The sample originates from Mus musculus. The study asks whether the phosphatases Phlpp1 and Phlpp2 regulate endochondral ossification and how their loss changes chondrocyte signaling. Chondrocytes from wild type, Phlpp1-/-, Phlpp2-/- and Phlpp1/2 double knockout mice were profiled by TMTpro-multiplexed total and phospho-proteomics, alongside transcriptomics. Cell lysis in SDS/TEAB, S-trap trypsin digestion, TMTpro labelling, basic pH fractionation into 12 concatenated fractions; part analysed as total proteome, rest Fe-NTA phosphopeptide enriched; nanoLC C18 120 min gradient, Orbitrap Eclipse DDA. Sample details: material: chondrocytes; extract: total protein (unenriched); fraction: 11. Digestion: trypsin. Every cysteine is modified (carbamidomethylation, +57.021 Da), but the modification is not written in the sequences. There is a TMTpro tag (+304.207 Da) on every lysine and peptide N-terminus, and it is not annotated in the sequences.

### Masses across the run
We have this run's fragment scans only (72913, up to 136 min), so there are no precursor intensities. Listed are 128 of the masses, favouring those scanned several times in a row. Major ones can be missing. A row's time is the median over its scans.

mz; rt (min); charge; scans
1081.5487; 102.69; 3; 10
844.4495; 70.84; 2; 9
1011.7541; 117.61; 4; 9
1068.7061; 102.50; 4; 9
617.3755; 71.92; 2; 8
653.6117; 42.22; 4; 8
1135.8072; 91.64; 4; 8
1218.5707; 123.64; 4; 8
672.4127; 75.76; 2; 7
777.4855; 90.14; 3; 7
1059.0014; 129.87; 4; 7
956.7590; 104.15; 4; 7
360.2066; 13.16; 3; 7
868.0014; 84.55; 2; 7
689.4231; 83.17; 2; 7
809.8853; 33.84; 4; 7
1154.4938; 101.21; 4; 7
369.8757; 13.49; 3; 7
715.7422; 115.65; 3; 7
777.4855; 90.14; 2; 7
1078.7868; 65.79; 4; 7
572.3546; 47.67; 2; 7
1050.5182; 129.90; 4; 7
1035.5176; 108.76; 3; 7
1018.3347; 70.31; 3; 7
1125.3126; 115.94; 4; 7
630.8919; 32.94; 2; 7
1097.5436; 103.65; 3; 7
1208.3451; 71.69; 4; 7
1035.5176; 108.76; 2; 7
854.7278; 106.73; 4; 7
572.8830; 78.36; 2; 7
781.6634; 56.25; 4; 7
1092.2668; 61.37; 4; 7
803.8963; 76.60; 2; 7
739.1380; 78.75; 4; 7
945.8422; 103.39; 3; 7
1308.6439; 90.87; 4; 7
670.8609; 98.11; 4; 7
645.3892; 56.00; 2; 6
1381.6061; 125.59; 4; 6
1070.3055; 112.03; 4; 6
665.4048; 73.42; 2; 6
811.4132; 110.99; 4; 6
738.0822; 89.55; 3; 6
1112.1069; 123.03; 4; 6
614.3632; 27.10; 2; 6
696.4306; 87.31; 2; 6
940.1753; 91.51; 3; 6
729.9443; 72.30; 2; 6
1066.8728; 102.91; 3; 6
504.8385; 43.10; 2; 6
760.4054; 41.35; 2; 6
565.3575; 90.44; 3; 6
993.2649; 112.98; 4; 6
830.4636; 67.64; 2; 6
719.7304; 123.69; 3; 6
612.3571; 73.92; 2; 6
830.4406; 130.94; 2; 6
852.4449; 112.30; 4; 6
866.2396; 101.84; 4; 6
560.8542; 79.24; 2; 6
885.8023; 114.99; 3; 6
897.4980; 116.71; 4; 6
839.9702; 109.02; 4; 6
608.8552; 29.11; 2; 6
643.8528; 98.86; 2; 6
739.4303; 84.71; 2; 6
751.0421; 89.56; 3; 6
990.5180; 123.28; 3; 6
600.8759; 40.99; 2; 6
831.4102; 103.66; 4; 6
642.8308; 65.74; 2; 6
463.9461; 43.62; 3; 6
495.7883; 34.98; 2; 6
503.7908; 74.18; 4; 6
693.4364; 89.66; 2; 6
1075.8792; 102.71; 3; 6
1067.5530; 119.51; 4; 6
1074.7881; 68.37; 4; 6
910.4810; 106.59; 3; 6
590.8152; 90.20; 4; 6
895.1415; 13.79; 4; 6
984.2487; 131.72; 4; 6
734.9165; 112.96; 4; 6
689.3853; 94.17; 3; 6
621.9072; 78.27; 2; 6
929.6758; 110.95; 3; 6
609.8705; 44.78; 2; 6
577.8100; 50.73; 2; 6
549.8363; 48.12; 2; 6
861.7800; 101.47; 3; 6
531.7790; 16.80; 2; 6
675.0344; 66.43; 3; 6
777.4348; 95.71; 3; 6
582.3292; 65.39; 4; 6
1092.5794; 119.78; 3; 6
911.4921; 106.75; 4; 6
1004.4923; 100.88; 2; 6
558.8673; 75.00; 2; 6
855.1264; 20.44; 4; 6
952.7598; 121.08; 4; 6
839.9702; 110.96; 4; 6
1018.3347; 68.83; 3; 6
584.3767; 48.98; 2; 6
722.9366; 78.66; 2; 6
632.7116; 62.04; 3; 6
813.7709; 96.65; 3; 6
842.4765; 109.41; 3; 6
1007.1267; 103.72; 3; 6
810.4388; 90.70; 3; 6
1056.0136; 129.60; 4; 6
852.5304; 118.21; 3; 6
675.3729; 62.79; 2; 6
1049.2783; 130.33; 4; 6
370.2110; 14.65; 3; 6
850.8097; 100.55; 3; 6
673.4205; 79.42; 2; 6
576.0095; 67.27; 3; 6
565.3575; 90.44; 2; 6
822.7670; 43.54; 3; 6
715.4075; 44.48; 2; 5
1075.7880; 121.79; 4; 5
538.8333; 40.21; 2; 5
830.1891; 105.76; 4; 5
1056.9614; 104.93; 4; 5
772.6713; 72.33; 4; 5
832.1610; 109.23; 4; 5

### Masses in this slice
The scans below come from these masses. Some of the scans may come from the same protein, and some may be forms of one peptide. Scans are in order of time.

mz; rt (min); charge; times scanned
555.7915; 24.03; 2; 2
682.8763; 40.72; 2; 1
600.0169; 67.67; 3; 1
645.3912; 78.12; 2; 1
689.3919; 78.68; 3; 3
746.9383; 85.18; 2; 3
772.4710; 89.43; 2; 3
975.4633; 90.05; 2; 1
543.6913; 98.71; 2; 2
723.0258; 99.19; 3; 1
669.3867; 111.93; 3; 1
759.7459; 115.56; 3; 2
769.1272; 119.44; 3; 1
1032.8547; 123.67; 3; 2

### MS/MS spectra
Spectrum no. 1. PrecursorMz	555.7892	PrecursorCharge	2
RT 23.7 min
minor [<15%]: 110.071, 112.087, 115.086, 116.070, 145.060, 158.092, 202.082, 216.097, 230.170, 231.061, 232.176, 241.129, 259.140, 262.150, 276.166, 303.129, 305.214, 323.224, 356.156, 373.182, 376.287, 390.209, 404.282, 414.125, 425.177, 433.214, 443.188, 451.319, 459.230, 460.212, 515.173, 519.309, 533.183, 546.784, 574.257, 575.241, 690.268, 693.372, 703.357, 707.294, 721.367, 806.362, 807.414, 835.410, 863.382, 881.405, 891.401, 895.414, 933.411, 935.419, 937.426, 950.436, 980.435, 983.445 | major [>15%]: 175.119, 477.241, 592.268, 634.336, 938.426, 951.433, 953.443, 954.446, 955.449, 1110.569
Candidates: {"VDDSNTR": 0.99}
From: Discoidin domain-containing receptor 2 (Ddr2, Q62371)
Fragment ions:
112.087 imm R-NH3
158.092 y1-NH3
175.119 y1
202.082 int(SN)
216.097 int(NT)
231.061 int(DD)
259.140 y2-NH3
276.166 y2
303.129 int(SNT)
305.214 tag ion
373.182 y3-NH3
376.287 a1
390.209 y3
404.282 b1
459.230 y4-H2O
460.212 y4-NH3
477.241 y4
519.309 b2
546.784 p-H2O++
574.257 y5-H2O
575.241 y5-NH3
592.268 y5
634.336 b3
690.268 y6-NH3
693.372 a4
703.357 b4-H2O
707.294 y6
721.367 b4
807.414 a5
835.410 b5
1110.569 p

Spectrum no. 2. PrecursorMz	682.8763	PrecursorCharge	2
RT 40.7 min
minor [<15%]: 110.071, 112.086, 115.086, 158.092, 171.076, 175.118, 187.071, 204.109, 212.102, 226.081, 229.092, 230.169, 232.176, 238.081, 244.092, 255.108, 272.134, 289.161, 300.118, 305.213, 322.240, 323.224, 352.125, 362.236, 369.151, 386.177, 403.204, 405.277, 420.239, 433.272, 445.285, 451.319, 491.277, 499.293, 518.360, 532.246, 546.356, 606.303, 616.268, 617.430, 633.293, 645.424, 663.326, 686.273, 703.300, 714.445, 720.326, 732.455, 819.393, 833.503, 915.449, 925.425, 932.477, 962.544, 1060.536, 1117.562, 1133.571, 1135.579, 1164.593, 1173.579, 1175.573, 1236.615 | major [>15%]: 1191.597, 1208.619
Candidates: {"QLVSTENNR": 0.99}
From: Nuclear pore complex protein Nup160 (Nup160, Q9Z0W3)
Fragment ions:
112.086 imm R-NH3
158.092 y1-NH3
175.118 y1
272.134 y2-NH3
289.161 y2
305.213 tag ion
386.177 y3-NH3
403.204 y3
405.277 a1
433.272 b1
518.360 a2
532.246 y4
546.356 b2
616.268 y5-NH3
617.430 a3
633.293 y5
645.424 b3
703.300 y6-NH3
714.445 b4-H2O
720.326 y6
732.455 b4
819.393 y7
833.503 b5
915.449 y8-NH3
932.477 y8
962.544 b6

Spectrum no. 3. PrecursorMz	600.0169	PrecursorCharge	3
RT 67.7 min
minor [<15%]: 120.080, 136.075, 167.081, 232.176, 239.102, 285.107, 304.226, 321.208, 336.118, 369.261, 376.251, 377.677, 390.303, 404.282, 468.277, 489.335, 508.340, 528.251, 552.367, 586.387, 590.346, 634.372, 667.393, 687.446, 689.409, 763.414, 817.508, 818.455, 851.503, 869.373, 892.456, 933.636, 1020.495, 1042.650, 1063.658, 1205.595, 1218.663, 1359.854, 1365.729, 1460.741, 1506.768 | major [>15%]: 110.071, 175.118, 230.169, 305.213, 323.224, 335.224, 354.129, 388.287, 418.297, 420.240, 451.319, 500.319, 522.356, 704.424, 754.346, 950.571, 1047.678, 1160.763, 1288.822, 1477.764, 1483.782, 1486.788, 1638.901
Candidates: {"DVAVEEFPRK": 0.90}
From: Discoidin domain-containing receptor 2 (Ddr2, Q62371)
Fragment ions:
120.080 imm F
305.213 tag ion
420.240 b1
451.319 y1
590.346 b3
687.446 y3-NH3
689.409 b4
818.455 b5

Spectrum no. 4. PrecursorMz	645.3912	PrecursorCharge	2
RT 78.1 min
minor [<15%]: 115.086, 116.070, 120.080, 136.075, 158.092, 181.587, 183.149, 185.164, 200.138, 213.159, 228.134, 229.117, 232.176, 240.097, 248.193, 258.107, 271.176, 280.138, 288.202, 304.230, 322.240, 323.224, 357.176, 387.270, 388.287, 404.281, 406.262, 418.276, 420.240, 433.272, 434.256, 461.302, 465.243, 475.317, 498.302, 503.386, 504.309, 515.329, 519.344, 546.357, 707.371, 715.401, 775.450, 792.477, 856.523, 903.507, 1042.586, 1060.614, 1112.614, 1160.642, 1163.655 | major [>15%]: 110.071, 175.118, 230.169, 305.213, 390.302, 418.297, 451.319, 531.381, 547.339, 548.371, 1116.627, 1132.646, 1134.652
Candidates: {"EIVEQVIR": 0.99}
From: Hydroxylysine kinase (Hykk, Q5U5V2)
Fragment ions:
158.092 y1-NH3
175.118 y1
271.176 y2-NH3
288.202 y2
305.213 tag ion
357.176 int(VEQ)
387.270 y3
406.262 a1
434.256 b1
498.302 y4-NH3
515.329 y4
519.344 a2
547.339 b2
775.450 b4
856.523 y7
903.507 b5

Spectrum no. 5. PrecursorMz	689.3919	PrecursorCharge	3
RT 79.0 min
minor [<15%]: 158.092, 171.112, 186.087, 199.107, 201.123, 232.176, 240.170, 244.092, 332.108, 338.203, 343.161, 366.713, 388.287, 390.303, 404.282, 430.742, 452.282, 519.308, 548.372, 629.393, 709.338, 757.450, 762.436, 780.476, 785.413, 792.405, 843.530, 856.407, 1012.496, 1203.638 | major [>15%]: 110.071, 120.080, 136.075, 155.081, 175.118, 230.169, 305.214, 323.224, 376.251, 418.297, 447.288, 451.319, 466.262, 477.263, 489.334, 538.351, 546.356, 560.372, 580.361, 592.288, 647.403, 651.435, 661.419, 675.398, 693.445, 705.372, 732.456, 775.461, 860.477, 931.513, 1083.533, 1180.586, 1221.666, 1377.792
Candidates: {"LAADGQAAQEAWVK": 0.90}
From: Sesquipedalian-2 (Pheta2, Q14B98)
Fragment ions:
244.092 int(ADG)
305.214 tag ion
390.303 a1
418.297 b1
451.319 y1
489.334 b2
560.372 b3
647.403 a4
675.398 b4
860.477 b6
931.513 b7

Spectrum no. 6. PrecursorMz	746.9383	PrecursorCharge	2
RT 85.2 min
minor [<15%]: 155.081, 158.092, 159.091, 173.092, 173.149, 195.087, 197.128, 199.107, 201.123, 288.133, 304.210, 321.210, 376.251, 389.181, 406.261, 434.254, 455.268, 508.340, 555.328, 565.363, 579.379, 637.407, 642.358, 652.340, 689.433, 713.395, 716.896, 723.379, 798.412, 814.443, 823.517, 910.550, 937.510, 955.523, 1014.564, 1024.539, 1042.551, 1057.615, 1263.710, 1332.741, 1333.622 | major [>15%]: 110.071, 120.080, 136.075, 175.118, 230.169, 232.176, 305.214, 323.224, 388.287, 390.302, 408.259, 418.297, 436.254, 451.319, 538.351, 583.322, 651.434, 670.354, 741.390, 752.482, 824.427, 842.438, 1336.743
Candidates: {"MFSATLSK": 0.99}
From: Spliceosome RNA helicase Ddx39b (Ddx39b, Q9Z1N5) (or a close relative)
Fragment ions:
120.080 imm F
155.081 int(AT-H2O)
173.092 int(AT)
201.123 int(LS)
305.214 tag ion
408.259 a1
436.254 b1
451.319 y1
538.351 y2
555.328 a2
583.322 b2
642.358 a3
651.434 y3
652.340 b3-H2O
670.354 b3
713.395 a4
723.379 b4-H2O
741.390 b4
752.482 y4
814.443 a5
823.517 y5
824.427 b5-H2O
842.438 b5
910.550 y6
937.510 b6-H2O
955.523 b6
1014.564 a7
1024.539 b7-H2O
1042.551 b7
1057.615 y7

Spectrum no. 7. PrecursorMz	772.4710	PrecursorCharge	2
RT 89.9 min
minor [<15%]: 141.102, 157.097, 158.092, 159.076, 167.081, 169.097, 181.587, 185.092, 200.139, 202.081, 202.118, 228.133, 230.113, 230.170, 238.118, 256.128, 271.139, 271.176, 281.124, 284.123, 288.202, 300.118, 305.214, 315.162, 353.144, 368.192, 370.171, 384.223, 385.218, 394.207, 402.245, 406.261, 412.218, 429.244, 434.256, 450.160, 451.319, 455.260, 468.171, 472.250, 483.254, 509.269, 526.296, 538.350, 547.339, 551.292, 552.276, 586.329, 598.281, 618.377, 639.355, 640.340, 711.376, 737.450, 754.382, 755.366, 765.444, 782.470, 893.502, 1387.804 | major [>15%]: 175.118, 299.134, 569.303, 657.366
Candidates: {"ELAFQISK": 0.55, "ELAFQLSK": 0.35}
I/L variants: identical fragment masses.
From: Spliceosome RNA helicase Ddx39b (Ddx39b, Q9Z1N5) (or a close relative)
Fragment ions under the best match:
305.214 tag ion
406.261 a1
434.256 b1
451.319 y1
538.350 y2
547.339 b2
618.377 b3
737.450 a4
765.444 b4
893.502 b5

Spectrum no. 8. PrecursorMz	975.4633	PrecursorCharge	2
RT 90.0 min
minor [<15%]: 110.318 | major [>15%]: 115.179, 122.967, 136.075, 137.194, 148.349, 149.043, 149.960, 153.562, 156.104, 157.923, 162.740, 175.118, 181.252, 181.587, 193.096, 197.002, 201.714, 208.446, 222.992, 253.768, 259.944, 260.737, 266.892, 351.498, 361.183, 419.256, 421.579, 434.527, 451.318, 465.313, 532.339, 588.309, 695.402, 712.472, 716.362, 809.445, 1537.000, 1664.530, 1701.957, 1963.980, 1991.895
Candidates: no peptide assigned

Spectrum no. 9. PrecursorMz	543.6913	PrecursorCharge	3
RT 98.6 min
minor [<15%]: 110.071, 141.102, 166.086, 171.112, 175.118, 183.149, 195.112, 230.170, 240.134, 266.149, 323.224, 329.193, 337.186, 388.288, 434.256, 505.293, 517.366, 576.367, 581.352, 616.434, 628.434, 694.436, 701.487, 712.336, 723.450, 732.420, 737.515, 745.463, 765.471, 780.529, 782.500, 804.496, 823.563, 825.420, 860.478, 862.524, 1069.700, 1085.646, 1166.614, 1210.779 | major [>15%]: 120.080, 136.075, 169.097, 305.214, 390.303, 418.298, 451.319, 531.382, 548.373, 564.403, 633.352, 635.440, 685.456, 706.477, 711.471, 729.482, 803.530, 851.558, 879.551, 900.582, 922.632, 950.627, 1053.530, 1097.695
Candidates: {"ILPTPPAALK": 0.99}
From: Inositol hexakisphosphate and diphosphoinositol-pentakisphosphate kinase 2 (Ppip5k2, Q6ZQB6)
Fragment ions:
240.134 int(PAA)
266.149 int(PPA)
305.214 tag ion
337.186 int(PPAA)
390.303 a1
418.298 b1
451.319 y1
531.382 b2
564.403 y2
628.434 b3
635.440 y3
701.487 a4
706.477 y4
711.471 b4-H2O
729.482 b4
803.530 y5
900.582 y6

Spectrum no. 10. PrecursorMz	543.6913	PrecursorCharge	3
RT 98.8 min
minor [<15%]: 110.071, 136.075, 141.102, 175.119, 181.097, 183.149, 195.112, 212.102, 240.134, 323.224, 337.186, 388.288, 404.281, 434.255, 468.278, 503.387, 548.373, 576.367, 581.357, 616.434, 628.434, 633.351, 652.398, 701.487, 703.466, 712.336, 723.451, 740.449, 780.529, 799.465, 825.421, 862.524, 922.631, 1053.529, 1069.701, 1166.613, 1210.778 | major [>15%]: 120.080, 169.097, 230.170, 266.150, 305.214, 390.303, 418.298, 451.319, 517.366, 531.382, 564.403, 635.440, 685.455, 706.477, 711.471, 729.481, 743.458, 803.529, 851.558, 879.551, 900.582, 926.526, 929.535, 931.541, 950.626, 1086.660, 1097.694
Same precursor as scan 9 and at about the same time. The peaks in common include scan 9's b3, b4, y1, y2, y3, y4, y5 and y6.
Candidates: {"ILPTPPAALK": 0.99}
From: Inositol hexakisphosphate and diphosphoinositol-pentakisphosphate kinase 2 (Ppip5k2, Q6ZQB6)
Fragment ions:
141.102 int(PA-CO)
169.097 int(PA)
195.112 int(PP)
240.134 int(PAA)
266.150 int(PPA)
305.214 tag ion
337.186 int(PPAA)
390.303 a1
418.298 b1
451.319 y1
503.387 a2
531.382 b2
564.403 y2
628.434 b3
635.440 y3
701.487 a4
706.477 y4
711.471 b4-H2O
729.481 b4
803.529 y5
900.582 y6

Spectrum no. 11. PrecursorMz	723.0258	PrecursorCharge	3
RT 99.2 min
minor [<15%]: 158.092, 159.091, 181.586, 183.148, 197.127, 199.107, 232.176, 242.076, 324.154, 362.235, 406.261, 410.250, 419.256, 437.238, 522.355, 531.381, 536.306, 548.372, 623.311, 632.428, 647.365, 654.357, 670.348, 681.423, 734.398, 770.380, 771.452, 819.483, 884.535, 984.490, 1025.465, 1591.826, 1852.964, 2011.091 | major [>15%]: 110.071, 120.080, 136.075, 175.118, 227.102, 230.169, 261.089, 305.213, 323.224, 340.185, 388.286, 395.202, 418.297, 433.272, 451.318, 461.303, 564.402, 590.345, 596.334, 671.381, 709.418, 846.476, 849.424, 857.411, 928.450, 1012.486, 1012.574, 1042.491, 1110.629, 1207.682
Candidates: {"GVEGSDYINASFIDGYR": 0.50, "GVEGSDYINASFLDGYR": 0.50}
I/L variants: identical fragment masses.
From: Receptor-type tyrosine-protein phosphatase S (Ptprs, B0V2N1) (or a close relative)
Fragment ions under the best match:
120.080 imm F
136.075 imm Y
158.092 y1-NH3
175.118 y1
305.213 tag ion
362.235 b1
395.202 y3
461.303 b2
590.345 b3
623.311 y5
647.365 b4
734.398 b5
770.380 y6
849.424 b6
857.411 y7
928.450 y8
984.490 a7
1012.486 b7
1025.465 y9-NH3
1042.491 y9
Probable co-eluting peptide: QYLHLPPEIVPASLQR, charge 3, m/z 722.42; its peaks: b2 596.334, y6 671.381, b3 709.418, b4 846.476, y9 1012.574

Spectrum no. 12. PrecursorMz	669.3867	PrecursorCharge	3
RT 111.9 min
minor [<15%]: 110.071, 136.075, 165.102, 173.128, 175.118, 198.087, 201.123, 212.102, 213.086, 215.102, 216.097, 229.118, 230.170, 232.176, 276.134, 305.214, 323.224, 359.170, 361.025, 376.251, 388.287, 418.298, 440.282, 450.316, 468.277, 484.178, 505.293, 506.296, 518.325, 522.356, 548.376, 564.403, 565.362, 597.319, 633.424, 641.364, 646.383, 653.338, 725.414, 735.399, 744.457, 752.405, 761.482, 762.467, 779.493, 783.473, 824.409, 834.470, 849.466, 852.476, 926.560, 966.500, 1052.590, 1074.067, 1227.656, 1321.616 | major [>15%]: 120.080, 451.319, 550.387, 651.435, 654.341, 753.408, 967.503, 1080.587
Candidates: {"YEGVVDIFQTVK": 0.99}
From: Receptor-type tyrosine-protein phosphatase S (Ptprs, B0V2N1) (or a close relative)
Fragment ions:
120.080 imm F
136.075 imm Y
173.128 int(TV-CO)
201.123 int(TV)
215.102 int(VD)
229.118 int(DI)
276.134 int(FQ)
305.214 tag ion
440.282 a1
451.319 y1
468.277 b1
550.387 y2
597.319 b2
633.424 y3-H2O
651.435 y3
654.341 b3
725.414 a4
735.399 b4-H2O
753.408 b4
761.482 y4-H2O
762.467 y4-NH3
779.493 y4
834.470 b5-H2O
852.476 b5
926.560 y5
967.503 b6
1052.590 a7
1080.587 b7
1227.656 b8

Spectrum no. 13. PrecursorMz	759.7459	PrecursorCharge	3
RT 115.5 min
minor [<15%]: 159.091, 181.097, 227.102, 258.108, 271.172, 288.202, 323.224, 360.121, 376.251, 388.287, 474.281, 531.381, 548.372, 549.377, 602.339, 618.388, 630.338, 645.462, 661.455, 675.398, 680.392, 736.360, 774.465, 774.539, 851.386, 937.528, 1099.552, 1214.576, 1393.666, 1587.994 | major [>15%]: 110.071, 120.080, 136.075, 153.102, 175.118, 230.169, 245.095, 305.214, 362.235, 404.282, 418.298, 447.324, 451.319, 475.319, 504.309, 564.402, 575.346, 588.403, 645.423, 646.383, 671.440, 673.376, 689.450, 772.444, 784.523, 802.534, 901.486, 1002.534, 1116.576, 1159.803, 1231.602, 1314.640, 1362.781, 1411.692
Candidates: {"GLLTIPM[+15.9949]DNTEVAQWLR": 0.99}
From: Golgi-specific brefeldin A-resistance guanine nucleotide exchange factor 1 (Gbf1, Q6DFZ1)
Fragment ions:
159.091 imm W
175.118 y1
245.095 int(PM[+15.9949])
271.172 y2-NH3
288.202 y2
305.214 tag ion
360.121 int(PM[+15.9949]D)
362.235 b1
447.324 a2
474.281 y3
475.319 b2
588.403 b3
602.339 y4
661.455 a4
671.440 b4-H2O
673.376 y5
689.450 b4
772.444 y6
774.539 a5
784.523 b5-H2O
802.534 b5
901.486 y7
1002.534 y8
1099.552 y9-NH3
1116.576 y9
1214.576 y10-NH3
1231.602 y10
1314.640 y11-CH4SO
1411.692 y12-CH4SO

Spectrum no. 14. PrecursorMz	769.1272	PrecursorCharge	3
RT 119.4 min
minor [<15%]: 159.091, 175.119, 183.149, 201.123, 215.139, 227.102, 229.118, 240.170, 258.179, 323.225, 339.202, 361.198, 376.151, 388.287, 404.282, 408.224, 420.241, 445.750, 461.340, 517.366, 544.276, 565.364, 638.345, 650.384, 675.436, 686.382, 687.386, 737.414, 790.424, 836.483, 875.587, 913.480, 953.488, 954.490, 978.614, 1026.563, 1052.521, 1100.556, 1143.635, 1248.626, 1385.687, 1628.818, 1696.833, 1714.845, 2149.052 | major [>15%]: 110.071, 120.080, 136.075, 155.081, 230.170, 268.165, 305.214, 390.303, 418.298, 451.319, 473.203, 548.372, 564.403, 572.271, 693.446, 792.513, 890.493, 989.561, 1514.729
Candidates: {"LPPYDVPGIASVVELK": 0.99}
From: Nuclear pore complex protein Nup160 (Nup160, Q9Z0W3)
Fragment ions:
136.075 imm Y
155.081 int(PG)
201.123 int(VE-CO)
229.118 int(VE)
268.165 int(PGI)
305.214 tag ion
339.202 int(PGIA)
376.151 int(PYD)
390.303 a1
418.298 b1
451.319 y1
473.203 int(PPYD)
564.403 y2
572.271 int(PPYDV)
675.436 y3-H2O
693.446 y3
792.513 y4
890.493 b5
978.614 y6
989.561 b6
1143.635 b8

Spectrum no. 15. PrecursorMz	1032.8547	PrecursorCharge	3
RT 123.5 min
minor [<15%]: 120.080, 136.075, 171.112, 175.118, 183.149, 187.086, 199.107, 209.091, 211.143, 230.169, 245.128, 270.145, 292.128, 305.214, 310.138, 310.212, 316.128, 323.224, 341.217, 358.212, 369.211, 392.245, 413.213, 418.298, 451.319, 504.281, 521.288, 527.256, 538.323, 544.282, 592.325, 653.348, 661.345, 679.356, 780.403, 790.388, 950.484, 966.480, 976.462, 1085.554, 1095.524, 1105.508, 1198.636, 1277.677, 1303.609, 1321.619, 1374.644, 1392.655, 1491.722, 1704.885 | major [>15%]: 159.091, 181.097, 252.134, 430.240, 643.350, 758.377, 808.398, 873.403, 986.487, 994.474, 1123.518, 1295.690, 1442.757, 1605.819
Candidates: {"SEASEWEPTAVYFPLVLDDVNPSAR": 0.99}
From: Discoidin domain-containing receptor 2 (Ddr2, Q62371)
Fragment ions:
120.080 imm F
136.075 imm Y
159.091 imm W
171.112 int(AV)
175.118 y1
181.097 int(PT-H2O)
183.149 int(PL-CO)
199.107 int(PT)
211.143 int(PL)
245.128 int(FP)
252.134 int(PTA-H2O)
270.145 int(PTA)
305.214 tag ion
310.212 int(PLV)
316.128 int(EW)
358.212 int(FPL)
369.211 int(PTAV)
392.245 b1
413.213 y4-NH3
430.240 y4
521.288 b2
527.256 y5-NH3
538.323 int(PLVLD)
544.282 y5
592.325 b3
643.350 y6
653.348 int(PLVLDD)
661.345 b4-H2O
679.356 b4
758.377 y7
780.403 a5
790.388 b5-H2O
808.398 b5
873.403 y8
966.480 a6
976.462 b6-H2O
986.487 y9
994.474 b6
1085.554 y10
1095.524 a7
1105.508 b7-H2O
1123.518 b7
1198.636 y11
1277.677 y12-H2O
1295.690 y12
1303.609 b9-H2O
1321.619 b9
1374.644 b10-H2O
1392.655 b10
1442.757 y13
1491.722 b11
1605.819 y14
1704.885 y15

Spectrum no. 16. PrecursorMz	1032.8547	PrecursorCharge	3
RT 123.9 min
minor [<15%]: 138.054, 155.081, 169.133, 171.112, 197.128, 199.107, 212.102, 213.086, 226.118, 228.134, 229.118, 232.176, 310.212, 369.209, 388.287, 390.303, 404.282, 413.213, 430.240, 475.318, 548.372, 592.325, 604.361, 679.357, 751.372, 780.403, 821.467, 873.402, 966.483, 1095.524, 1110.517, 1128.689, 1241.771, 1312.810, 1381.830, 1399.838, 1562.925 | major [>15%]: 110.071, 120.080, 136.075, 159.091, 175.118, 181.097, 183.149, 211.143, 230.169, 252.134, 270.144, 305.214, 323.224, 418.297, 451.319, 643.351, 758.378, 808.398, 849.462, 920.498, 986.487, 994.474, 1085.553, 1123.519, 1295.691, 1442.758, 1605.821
Same precursor as scan 15 and at about the same time. The peaks in common include scan 15's y6, y7, y8, y9, y10, y12, y13 and y14.
Candidates: {"SEASEWEPTAVYFPLVLDDVNPSAR": 0.99}
From: Discoidin domain-containing receptor 2 (Ddr2, Q62371)
Fragment ions:
120.080 imm F
136.075 imm Y
159.091 imm W
171.112 int(AV)
175.118 y1
181.097 int(PT-H2O)
183.149 int(PL-CO)
199.107 int(PT)
211.143 int(PL)
212.102 int(NP)
229.118 int(LD)
252.134 int(PTA-H2O)
270.144 int(PTA)
305.214 tag ion
310.212 int(PLV)
369.209 int(PTAV)
413.213 y4-NH3
430.240 y4
592.325 b3
643.351 y6
679.357 b4
758.378 y7
780.403 a5
808.398 b5
873.402 y8
966.483 a6
986.487 y9
994.474 b6
1085.553 y10
1095.524 a7
1123.519 b7
1295.691 y12
1442.758 y13
1605.821 y14

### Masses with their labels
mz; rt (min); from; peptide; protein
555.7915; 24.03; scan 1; VDDSNTR; Ddr2
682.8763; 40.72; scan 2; QLVSTENNR; Nup160
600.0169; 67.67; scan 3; DVAVEEFPRK; Ddr2
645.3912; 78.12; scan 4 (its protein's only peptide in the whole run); EIVEQVIR; Hykk (rests on one peptide)
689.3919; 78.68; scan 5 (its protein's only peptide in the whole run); LAADGQAAQEAWVK; Pheta2 (rests on one peptide)
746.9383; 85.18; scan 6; MFSATLSK; Ddx39b (or a close relative)
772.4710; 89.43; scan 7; ELAFQISK (I or L uncertain); Ddx39b (or a close relative)
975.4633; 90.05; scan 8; unknown; -
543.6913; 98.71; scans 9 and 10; ILPTPPAALK; Ppip5k2
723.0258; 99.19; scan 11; GVEGSDYINASFIDGYR (I or L uncertain); Ptprs (or a close relative)
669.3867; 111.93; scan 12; YEGVVDIFQTVK; Ptprs (or a close relative)
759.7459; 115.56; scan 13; GLLTIPM[+15.9949]DNTEVAQWLR; Gbf1
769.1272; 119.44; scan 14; LPPYDVPGIASVVELK; Nup160
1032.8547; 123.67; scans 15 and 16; SEASEWEPTAVYFPLVLDDVNPSAR; Ddr2

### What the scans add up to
- Scans 1, 3, 15 and 16: 3 peptides of Discoidin domain-containing receptor 2 (Ddr2, Q62371). These scans cover residues 308-332, 393-399 and 552-561 of its 854 residues.
- Scans 2 and 14: 2 peptides of Nuclear pore complex protein Nup160 (Nup160, Q9Z0W3). These scans cover residues 209-224 and 338-346 of its 1402 residues.
- Scans 6 and 7: 2 peptides of Spliceosome RNA helicase Ddx39b (Ddx39b, Q9Z1N5). These scans cover residues 124-131 and 226-233 of its 428 residues. Each could also come from a close relative.
- Scans 11 and 12: 2 peptides of Receptor-type tyrosine-protein phosphatase S (Ptprs, B0V2N1). These scans cover residues 1688-1704 and 1861-1872 of its 1907 residues. Each could also come from a close relative.